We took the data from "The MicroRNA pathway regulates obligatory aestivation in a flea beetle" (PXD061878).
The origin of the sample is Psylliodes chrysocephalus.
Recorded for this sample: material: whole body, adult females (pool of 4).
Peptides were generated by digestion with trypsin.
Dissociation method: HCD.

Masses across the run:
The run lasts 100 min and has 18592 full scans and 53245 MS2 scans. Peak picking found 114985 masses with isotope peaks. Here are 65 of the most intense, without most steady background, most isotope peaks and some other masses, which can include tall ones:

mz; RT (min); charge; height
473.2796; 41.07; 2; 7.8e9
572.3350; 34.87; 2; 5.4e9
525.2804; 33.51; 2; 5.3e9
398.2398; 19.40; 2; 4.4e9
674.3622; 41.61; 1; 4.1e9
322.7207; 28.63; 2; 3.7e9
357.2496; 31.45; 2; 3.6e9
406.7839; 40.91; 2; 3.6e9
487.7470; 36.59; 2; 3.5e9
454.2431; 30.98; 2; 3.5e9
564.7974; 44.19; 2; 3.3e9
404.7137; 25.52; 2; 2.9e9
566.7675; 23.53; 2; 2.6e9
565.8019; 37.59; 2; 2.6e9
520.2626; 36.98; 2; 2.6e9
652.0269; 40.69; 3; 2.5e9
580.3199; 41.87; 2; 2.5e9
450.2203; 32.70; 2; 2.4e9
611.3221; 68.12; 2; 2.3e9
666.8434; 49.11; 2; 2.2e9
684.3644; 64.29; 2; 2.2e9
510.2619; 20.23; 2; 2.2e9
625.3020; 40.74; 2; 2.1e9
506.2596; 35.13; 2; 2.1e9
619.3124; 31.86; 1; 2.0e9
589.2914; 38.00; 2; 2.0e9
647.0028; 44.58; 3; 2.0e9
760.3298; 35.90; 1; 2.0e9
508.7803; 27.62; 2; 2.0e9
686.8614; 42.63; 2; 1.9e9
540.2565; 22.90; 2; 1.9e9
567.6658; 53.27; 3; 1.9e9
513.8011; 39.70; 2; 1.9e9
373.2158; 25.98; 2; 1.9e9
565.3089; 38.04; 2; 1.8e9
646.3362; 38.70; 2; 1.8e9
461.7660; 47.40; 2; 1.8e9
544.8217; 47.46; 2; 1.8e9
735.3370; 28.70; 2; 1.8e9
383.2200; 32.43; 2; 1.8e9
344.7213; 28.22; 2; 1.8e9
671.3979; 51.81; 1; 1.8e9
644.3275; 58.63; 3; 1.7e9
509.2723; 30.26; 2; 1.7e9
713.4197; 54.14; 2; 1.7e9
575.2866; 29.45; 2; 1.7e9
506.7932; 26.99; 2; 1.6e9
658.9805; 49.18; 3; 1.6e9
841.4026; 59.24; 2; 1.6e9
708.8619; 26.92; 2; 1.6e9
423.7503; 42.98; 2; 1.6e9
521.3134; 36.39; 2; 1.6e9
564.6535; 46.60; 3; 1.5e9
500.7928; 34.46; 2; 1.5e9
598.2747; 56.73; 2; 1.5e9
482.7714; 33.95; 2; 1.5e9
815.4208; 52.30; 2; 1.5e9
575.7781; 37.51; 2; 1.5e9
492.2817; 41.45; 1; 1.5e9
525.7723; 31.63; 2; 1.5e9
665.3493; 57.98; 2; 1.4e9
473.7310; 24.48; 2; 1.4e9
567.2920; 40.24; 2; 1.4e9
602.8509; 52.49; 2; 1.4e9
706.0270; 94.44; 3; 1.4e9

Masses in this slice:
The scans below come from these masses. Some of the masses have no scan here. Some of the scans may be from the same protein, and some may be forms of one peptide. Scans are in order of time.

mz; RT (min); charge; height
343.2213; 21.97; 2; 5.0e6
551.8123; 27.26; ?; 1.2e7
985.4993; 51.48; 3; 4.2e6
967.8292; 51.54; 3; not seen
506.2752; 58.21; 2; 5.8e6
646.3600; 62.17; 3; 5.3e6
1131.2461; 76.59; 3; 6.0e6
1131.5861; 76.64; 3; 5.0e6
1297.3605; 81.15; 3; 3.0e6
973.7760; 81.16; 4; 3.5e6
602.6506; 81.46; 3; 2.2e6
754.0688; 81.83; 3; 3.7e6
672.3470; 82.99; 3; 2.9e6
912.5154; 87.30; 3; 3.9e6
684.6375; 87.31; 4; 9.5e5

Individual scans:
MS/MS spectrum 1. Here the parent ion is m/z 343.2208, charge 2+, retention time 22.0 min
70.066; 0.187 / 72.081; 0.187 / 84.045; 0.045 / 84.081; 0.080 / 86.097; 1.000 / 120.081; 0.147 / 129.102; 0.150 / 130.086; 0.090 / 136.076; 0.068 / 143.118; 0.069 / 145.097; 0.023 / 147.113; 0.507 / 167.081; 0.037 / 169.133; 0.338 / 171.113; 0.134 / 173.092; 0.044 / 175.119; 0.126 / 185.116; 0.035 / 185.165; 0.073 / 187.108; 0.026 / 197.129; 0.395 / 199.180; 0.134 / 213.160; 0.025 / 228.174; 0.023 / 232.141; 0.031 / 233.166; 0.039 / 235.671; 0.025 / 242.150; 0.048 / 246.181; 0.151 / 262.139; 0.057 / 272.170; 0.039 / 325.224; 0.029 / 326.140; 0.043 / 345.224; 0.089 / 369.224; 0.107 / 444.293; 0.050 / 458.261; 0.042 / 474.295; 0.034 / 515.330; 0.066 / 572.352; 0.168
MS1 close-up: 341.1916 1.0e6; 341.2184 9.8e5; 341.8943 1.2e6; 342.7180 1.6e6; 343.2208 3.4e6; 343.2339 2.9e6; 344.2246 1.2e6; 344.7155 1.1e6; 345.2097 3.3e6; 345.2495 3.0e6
Peptide call: LGAVLGR
Estimated confidence: 0.99
Source protein: KASH domain-containing protein (PSYICH_LOCUS12718, A0A9P0D983)
Peaks accounted for:
72.081 → immonium V
86.097 → immonium L/I
143.118 → a2
171.113 → b2
175.119 → y1
232.141 → y2
242.150 → b3
345.224 → y3
444.293 → y4
515.330 → y5
572.352 → y6

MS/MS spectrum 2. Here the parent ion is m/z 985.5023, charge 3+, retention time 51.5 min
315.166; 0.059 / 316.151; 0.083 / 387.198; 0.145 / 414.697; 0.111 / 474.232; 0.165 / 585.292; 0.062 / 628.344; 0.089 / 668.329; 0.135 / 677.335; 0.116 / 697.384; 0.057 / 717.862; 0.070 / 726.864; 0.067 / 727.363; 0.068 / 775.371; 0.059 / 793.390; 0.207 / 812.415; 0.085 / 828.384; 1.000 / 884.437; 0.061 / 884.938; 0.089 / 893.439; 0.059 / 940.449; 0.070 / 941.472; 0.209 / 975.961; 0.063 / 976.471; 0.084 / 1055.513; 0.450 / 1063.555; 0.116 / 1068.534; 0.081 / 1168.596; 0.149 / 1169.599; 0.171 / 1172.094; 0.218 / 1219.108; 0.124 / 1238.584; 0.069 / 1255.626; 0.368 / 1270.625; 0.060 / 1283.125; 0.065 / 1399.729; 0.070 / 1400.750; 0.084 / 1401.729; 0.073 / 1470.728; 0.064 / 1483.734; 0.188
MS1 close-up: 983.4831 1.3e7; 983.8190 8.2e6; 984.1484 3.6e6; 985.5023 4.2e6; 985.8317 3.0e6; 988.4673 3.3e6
Peptide call: KPAASELDQQTTTVDISINLPQESPDR as its M+1 isotope
Estimated confidence: 0.99
Source protein: KASH domain-containing protein (PSYICH_LOCUS12718, A0A9P0D983)
Peaks accounted for:
315.166 → int SIN
316.151 → int TVD
387.198 → y3
414.697 → y7++
474.232 → y4
585.292 → b11++
677.335 → b13-H2O++
697.384 → b7
726.864 → b14-H2O++
727.363 → b14-NH3++
793.390 → b15++
812.415 → b8
828.384 → y7
884.437 → b17-H2O++
884.938 → b17-NH3++
893.439 → b17++
941.472 → y8
1055.513 → y9
1063.555 → b20++
1068.534 → b10
1168.596 → y10
1169.599 → y10 M+1
1238.584 → y11-NH3
1255.626 → y11
1270.625 → b12
1470.728 → b14
1483.734 → y13

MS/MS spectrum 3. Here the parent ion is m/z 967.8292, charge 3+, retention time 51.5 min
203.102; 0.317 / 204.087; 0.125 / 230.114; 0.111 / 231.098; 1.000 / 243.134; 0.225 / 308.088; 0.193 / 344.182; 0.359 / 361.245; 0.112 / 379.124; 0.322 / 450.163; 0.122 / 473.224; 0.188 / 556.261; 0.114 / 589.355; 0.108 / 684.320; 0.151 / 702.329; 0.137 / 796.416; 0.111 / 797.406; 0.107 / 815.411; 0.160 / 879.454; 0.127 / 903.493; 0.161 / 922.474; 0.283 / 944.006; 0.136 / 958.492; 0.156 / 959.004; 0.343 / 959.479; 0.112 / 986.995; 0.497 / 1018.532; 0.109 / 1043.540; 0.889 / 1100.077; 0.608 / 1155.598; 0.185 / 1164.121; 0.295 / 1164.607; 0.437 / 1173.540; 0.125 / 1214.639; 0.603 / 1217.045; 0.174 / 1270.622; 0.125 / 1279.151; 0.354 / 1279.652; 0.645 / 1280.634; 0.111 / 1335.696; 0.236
Peptide call: TEIETQIIESRPQEVDESVQVETLK as its M+1 isotope
Estimated confidence: 0.90
Source protein: KASH domain-containing protein (PSYICH_LOCUS12718, A0A9P0D983)
Peaks accounted for:
203.102 → a2
230.114 → int TQ
231.098 → b2
243.134 → int EI
344.182 → b3
361.245 → y3
473.224 → b4
556.261 → b5-H2O
589.355 → y5
684.320 → b6-H2O
702.329 → b6
797.406 → b7-H2O
815.411 → b7
922.474 → y16++
986.995 → y17++
1043.540 → y18++
1100.077 → y19++
1155.598 → y20-NH3++
1214.639 → y21++
1270.622 → b22++
1279.151 → y22++
1279.652 → y22++ M+1
1335.696 → y23++

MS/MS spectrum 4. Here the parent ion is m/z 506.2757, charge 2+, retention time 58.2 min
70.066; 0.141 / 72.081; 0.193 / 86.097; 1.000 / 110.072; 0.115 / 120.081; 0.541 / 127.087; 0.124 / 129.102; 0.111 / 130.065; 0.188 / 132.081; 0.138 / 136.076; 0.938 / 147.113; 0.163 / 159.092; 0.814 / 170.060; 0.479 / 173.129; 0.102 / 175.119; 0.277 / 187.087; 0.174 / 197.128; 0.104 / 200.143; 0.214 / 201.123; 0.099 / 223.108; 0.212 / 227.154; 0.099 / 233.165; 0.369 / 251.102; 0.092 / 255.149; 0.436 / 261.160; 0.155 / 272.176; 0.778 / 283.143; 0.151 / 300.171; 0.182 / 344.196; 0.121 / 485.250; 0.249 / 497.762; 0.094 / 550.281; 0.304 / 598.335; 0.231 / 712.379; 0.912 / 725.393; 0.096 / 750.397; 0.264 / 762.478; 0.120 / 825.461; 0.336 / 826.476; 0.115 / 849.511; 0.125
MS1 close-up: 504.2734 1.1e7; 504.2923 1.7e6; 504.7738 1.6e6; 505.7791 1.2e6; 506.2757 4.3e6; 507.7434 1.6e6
Peptide call: WLQVAQQ[Ammonia-loss]R
Estimated confidence: 0.20
Close rivals: WLQVAQ[Ammonia-loss]QR, probability 0.20; none of these, probability 0.60
Source protein: KASH domain-containing protein (PSYICH_LOCUS12718, A0A9P0D983), if the peptide is right
Peaks accounted for (best match):
72.081 → immonium V
86.097 → immonium L/I
159.092 → immonium W
175.119 → y1
272.176 → a2
300.171 → b2
485.250 → y4
497.762 → precursor-NH3++
598.335 → b5
712.379 → y6
825.461 → y7

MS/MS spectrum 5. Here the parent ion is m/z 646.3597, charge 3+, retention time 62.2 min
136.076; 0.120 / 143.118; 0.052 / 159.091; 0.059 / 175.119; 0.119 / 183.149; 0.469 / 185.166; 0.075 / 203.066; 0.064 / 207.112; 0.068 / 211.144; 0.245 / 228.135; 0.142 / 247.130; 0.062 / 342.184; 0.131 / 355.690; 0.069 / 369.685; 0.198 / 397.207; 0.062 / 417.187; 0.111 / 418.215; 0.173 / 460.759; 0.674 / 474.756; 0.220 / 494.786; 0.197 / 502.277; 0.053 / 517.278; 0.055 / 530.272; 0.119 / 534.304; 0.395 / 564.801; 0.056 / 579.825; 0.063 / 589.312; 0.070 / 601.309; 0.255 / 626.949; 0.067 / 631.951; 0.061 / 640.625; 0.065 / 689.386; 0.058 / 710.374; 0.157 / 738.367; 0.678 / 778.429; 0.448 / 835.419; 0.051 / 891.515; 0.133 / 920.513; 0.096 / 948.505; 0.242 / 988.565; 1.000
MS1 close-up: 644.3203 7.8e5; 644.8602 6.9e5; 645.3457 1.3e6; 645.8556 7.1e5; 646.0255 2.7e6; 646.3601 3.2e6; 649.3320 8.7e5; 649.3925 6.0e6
Peptide call: LNIAPGIEPDNIQELTAK as its M+1 isotope
Estimated confidence: 0.40
Close rivals: none of these, probability 0.60
Source protein: KASH domain-containing protein (PSYICH_LOCUS12718, A0A9P0D983), if the peptide is right
Peaks accounted for:
228.135 → b2
564.801 → y10++
689.386 → y6

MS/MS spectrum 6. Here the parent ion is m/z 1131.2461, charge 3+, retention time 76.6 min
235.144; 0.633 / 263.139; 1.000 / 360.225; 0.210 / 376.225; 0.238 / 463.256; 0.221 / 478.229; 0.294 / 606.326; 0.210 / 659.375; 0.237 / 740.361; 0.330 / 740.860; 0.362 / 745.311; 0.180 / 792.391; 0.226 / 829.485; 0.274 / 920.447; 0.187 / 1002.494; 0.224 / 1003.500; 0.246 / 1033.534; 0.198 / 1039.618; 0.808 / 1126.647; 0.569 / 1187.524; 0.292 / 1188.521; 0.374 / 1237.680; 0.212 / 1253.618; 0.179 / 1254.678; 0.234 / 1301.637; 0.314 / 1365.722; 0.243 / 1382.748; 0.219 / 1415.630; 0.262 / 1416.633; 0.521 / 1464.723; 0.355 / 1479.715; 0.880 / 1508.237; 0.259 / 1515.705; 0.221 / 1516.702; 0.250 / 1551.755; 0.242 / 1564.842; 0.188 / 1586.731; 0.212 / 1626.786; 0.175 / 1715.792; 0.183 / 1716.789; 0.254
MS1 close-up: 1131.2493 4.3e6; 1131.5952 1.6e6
Peptide call: SWQEPQHFPTSLIQSEIQQSPLGLADINVK as its M+1 isotope
Estimated confidence: 0.35
Close rivals: SWQEPQHFPTSLIQ[Deamidated]SEIQQSPLGLADINVK, probability 0.15; none of these, probability 0.50
Source protein: KASH domain-containing protein (PSYICH_LOCUS12718, A0A9P0D983), if the peptide is right
Peaks accounted for (best match):
360.225 → y3
659.375 → y6
829.485 → y8
1039.618 → y10
1126.647 → y11
1237.680 → y12-NH3
1301.637 → b23-NH3++
1365.722 → y13-NH3
1382.748 → y13
1551.755 → b13

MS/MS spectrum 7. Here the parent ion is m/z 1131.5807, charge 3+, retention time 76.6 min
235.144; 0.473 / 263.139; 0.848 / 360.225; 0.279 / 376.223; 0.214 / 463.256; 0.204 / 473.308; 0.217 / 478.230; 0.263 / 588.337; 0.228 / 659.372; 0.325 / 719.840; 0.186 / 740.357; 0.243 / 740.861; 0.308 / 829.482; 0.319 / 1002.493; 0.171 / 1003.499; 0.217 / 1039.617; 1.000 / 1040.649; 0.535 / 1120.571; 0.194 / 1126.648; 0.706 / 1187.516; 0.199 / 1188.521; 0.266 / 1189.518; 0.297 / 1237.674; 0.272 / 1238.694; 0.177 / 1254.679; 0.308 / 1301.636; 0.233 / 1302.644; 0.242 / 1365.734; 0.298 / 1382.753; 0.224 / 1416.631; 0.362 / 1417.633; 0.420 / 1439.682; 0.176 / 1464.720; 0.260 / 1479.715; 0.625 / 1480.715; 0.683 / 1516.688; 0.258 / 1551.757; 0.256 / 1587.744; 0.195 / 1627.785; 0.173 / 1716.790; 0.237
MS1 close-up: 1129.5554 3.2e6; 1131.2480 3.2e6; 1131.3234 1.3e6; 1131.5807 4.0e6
Peptide call: SWQEPQHFPTSLIQSEIQQSPLGLADINVK as its M+2 isotope
Estimated confidence: 0.65
Close rivals: SWQEPQHFPTSLIQ[Deamidated]SEIQQSPLGLADINVK as its M+1 isotope, probability 0.20; none of these, probability 0.15
Source protein: KASH domain-containing protein (PSYICH_LOCUS12718, A0A9P0D983)
Peaks accounted for (best match):
360.225 → y3
473.308 → y4
588.337 → y5
659.372 → y6
719.840 → b12++
829.482 → y8
1039.617 → y10
1126.648 → y11
1237.674 → y12-NH3
1301.636 → b23-NH3++
1365.734 → y13-NH3
1382.753 → y13
1551.757 → b13

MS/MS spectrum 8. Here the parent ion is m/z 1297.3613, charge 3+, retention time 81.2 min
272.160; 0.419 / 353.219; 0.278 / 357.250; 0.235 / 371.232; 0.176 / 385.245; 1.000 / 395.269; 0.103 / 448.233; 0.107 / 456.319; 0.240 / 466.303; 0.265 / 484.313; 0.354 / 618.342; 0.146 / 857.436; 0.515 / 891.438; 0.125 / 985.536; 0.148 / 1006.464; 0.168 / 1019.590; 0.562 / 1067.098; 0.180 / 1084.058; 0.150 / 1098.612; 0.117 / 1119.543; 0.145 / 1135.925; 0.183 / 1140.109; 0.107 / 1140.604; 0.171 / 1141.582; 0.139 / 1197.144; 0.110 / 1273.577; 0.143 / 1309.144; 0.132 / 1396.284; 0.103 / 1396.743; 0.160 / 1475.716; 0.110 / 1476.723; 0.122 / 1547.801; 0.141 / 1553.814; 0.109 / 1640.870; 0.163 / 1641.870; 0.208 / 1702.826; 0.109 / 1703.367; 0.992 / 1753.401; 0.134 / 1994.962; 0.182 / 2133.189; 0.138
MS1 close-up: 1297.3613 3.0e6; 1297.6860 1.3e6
Peptide call: ASILVPSDVSESISEIEPIQIQNDLILKPAQAVEDK as its M+1 isotope
Estimated confidence: 0.90
Source protein: KASH domain-containing protein (PSYICH_LOCUS12718, A0A9P0D983)
Peaks accounted for:
272.160 → b3
357.250 → a4
385.245 → b4
456.319 → a5
466.303 → b5-H2O
484.313 → b5
857.436 → y8
985.536 → y9
1067.098 → y19++
1098.612 → y10
2133.189 → y19

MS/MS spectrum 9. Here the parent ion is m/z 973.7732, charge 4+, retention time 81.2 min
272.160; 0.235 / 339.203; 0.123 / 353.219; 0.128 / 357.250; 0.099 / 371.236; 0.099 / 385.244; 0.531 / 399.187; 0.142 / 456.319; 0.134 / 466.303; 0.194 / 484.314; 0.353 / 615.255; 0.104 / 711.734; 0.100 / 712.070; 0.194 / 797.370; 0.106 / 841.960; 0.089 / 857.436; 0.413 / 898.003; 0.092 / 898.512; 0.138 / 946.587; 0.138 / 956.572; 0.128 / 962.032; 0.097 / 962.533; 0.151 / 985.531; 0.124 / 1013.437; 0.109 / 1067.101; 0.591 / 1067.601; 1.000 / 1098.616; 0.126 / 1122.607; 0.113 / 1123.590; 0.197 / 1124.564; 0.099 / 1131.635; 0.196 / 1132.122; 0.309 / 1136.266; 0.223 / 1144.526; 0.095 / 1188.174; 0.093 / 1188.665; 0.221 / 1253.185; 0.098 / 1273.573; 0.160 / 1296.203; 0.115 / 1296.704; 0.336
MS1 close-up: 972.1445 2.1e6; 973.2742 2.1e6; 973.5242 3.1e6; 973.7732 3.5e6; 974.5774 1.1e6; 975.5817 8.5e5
Peptide call: ASILVPSDVSESISEIEPIQIQNDLILKPAQAVEDK as its M+3 isotope
Estimated confidence: 0.80
Close rivals: none of these, probability 0.20
Source protein: KASH domain-containing protein (PSYICH_LOCUS12718, A0A9P0D983), if the peptide is right
Peaks accounted for:
272.160 → b3
339.203 → int PIQ
357.250 → a4
385.244 → b4
399.187 → int VPSD
456.319 → a5
466.303 → b5-H2O
484.314 → b5
711.734 → y19+++
712.070 → y19+++ M+1
857.436 → y8
898.003 → y16++
898.512 → y16++ M+1
962.032 → y17++
962.533 → y17++ M+1
985.531 → y9
1067.101 → y19++
1067.601 → y19++ M+1
1098.616 → y10
1122.607 → y20-H2O++
1188.174 → y21++
1188.665 → y21++ M+1
1296.203 → y23++
1296.704 → y23++ M+1

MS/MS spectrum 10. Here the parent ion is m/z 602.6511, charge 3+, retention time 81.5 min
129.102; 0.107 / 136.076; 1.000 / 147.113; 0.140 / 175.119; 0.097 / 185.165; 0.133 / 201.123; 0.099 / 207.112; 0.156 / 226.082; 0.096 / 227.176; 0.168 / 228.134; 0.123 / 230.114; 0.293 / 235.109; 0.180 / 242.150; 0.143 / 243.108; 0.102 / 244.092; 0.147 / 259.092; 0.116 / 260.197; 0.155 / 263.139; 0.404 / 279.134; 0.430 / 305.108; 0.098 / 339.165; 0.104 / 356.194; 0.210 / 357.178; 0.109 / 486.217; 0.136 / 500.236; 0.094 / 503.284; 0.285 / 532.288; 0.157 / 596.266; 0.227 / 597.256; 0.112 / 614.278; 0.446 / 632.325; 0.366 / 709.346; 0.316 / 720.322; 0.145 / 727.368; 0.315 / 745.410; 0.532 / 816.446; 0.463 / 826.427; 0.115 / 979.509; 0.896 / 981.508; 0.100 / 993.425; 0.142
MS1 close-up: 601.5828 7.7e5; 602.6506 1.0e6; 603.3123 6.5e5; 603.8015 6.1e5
Peptide call: EEIQNLVYAIENEIK as its M+1 isotope
Estimated confidence: 0.99
Source protein: KASH domain-containing protein (PSYICH_LOCUS12718, A0A9P0D983)
Peaks accounted for:
129.102 → y1-H2O
136.076 → immonium Y
147.113 → y1
207.112 → int YA-CO
226.082 → int EN-H2O
228.134 → int NL
235.109 → int YA
242.150 → int IQ
243.108 → int QN
244.092 → int EN
259.092 → b2
260.197 → y2
263.139 → int VY
339.165 → int IEN-H2O
356.194 → int IQN
357.178 → int IEN
486.217 → int IENE
500.236 → b4
503.284 → y4
596.266 → b5-H2O
597.256 → b5-NH3
614.278 → b5
632.325 → y5
709.346 → b6-H2O
727.368 → b6
745.410 → y6
816.446 → y7
826.427 → b7
979.509 → y8

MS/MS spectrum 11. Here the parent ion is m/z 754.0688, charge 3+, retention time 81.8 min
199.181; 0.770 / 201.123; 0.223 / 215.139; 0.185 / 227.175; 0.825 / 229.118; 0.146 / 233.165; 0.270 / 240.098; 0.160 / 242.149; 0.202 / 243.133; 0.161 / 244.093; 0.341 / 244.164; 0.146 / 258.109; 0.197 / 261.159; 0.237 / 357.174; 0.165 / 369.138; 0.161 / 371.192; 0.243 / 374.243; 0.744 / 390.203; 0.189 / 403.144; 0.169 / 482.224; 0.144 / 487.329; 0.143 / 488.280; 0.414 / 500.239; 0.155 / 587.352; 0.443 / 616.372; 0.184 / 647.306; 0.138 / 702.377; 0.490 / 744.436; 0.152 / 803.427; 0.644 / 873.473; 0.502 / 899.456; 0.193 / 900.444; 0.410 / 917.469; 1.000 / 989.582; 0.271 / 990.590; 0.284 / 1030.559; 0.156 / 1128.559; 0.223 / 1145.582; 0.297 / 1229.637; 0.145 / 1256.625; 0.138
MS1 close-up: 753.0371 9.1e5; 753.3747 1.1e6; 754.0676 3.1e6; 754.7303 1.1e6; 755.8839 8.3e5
Peptide call: LLFLEQELQDLNTDVNNLK as its M+1 isotope
Estimated confidence: 0.99
Source protein: KASH domain-containing protein (PSYICH_LOCUS12718, A0A9P0D983)
Peaks accounted for:
199.181 → a2
201.123 → int DL-CO
215.139 → int LE-CO
227.175 → b2
229.118 → int DL
233.165 → int LF-CO
240.098 → int EQ-H2O
242.149 → int LQ
243.133 → int LE
244.093 → int QD
258.109 → int EQ
261.159 → int LF
371.192 → int LEQ
374.243 → b3
390.203 → int FLE
487.329 → b4
488.280 → y4
500.239 → int LEQE
587.352 → y5
616.372 → b5
702.377 → y6
744.436 → b6
803.427 → y7
873.473 → b7
899.456 → y8-H2O
900.444 → y8-NH3
917.469 → y8
1030.559 → y9
1128.559 → y10-NH3
1145.582 → y10
1229.637 → b10
1256.625 → y11-NH3

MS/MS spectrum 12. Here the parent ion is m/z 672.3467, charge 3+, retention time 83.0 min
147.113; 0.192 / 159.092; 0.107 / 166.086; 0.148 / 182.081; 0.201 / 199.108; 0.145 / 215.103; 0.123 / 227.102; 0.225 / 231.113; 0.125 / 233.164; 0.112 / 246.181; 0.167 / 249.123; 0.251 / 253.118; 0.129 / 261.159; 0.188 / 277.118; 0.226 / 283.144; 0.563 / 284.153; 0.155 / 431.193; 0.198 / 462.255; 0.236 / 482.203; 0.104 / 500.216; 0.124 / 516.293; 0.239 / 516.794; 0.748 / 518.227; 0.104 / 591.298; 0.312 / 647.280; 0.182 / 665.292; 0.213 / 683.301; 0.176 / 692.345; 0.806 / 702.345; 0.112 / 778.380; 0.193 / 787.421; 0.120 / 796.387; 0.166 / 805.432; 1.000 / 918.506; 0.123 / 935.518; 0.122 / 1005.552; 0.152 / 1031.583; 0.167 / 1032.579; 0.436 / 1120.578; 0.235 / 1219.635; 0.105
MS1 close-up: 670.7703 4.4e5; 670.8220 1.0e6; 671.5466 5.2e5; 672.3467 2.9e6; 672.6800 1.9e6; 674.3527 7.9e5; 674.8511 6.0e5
Peptide call: EFATSFIVDSILTESEVK
Estimated confidence: 0.99
Source protein: KASH domain-containing protein (PSYICH_LOCUS12718, A0A9P0D983)
Peaks accounted for:
147.113 → y1
215.103 → int VD
233.164 → int FI-CO
246.181 → y2
249.123 → a2
261.159 → int FI
277.118 → b2
431.193 → b4-H2O
462.255 → y4
518.227 → b5-H2O
591.298 → y5
665.292 → b6-H2O
683.301 → b6
692.345 → y6
778.380 → b7-H2O
787.421 → y7-H2O
796.387 → b7
805.432 → y7
918.506 → y8
1005.552 → y9
1120.578 → y10
1219.635 → y11

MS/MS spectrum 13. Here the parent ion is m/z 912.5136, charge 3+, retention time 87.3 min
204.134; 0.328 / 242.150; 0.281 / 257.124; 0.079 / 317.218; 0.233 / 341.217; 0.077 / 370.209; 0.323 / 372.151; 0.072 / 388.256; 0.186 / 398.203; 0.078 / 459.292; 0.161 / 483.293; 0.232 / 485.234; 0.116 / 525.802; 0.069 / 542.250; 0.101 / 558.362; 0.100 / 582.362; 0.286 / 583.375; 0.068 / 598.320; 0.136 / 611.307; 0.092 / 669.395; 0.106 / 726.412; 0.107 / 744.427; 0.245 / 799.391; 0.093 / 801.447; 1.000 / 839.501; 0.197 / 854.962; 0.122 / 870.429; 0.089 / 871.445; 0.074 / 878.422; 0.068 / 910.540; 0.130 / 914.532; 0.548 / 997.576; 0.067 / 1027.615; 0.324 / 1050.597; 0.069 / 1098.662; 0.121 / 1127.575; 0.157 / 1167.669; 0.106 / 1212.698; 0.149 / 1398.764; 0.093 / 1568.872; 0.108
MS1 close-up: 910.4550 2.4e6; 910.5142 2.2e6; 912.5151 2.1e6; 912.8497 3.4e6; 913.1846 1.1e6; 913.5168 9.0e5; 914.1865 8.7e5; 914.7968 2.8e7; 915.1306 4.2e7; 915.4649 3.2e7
Peptide call: LQQLVSGIASAVGLDANALLGGEVAALGK
Estimated confidence: 0.99
Source protein: KASH domain-containing protein (PSYICH_LOCUS12718, A0A9P0D983)
Peaks accounted for:
204.134 → y2
242.150 → b2
257.124 → int QQ
317.218 → y3
341.217 → int QLV
370.209 → b3
372.151 → int DANA
388.256 → y4
459.292 → y5
483.293 → b4
558.362 → y6
582.362 → b5
669.395 → b6
726.412 → b7
744.427 → y8
801.447 → y9
839.501 → b8
910.540 → b9
914.532 → y10
997.576 → b10
1027.615 → y11
1050.597 → b11-H2O
1098.662 → y12
1167.669 → b12
1212.698 → y13
1398.764 → y15
1568.872 → y17

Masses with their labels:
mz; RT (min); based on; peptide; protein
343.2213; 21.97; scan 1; LGAVLGR; KASH domain-containing protein (A0A9P0D983)
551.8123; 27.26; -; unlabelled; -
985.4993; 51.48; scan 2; KPAASELDQQTTTVDISINLPQESPDR as its M+1 isotope; KASH domain-containing protein (A0A9P0D983)
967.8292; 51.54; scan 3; TEIETQIIESRPQEVDESVQVETLK as its M+1 isotope; KASH domain-containing protein (A0A9P0D983)
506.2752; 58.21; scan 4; WLQVAQQ[Ammonia-loss]R (only a guess); KASH domain-containing protein (A0A9P0D983), if the peptide is right
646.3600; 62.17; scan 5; LNIAPGIEPDNIQELTAK as its M+1 isotope (only a guess); KASH domain-containing protein (A0A9P0D983), if the peptide is right
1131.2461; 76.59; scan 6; SWQEPQHFPTSLIQSEIQQSPLGLADINVK as its M+1 isotope (only a guess); KASH domain-containing protein (A0A9P0D983), if the peptide is right
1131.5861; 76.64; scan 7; SWQEPQHFPTSLIQSEIQQSPLGLADINVK as its M+2 isotope (uncertain); KASH domain-containing protein (A0A9P0D983)
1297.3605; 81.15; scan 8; ASILVPSDVSESISEIEPIQIQNDLILKPAQAVEDK as its M+1 isotope; KASH domain-containing protein (A0A9P0D983)
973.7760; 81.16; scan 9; ASILVPSDVSESISEIEPIQIQNDLILKPAQAVEDK as its M+3 isotope (uncertain); KASH domain-containing protein (A0A9P0D983), if the peptide is right
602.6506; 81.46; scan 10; EEIQNLVYAIENEIK as its M+1 isotope; KASH domain-containing protein (A0A9P0D983)
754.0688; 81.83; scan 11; LLFLEQELQDLNTDVNNLK as its M+1 isotope; KASH domain-containing protein (A0A9P0D983)
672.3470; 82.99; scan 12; EFATSFIVDSILTESEVK; KASH domain-containing protein (A0A9P0D983)
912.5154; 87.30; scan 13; LQQLVSGIASAVGLDANALLGGEVAALGK; KASH domain-containing protein (A0A9P0D983)
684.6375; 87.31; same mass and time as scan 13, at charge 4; LQQLVSGIASAVGLDANALLGGEVAALGK; KASH domain-containing protein (A0A9P0D983)

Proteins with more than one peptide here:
- Scans 1, 2, 3, 7, 8, 10, 11, 12 and 13: 9 peptides of KASH domain-containing protein (PSYICH_LOCUS12718, A0A9P0D983). These scans cover residues 14513-14548, 14726-14752, 14773-14790, 14942-14971, 15567-15585, 15928-15956, 16666-16680, 16846-16870 and 17243-17249 of its 17371 residues. Scans 4, 5, 6 and 9 may belong here too.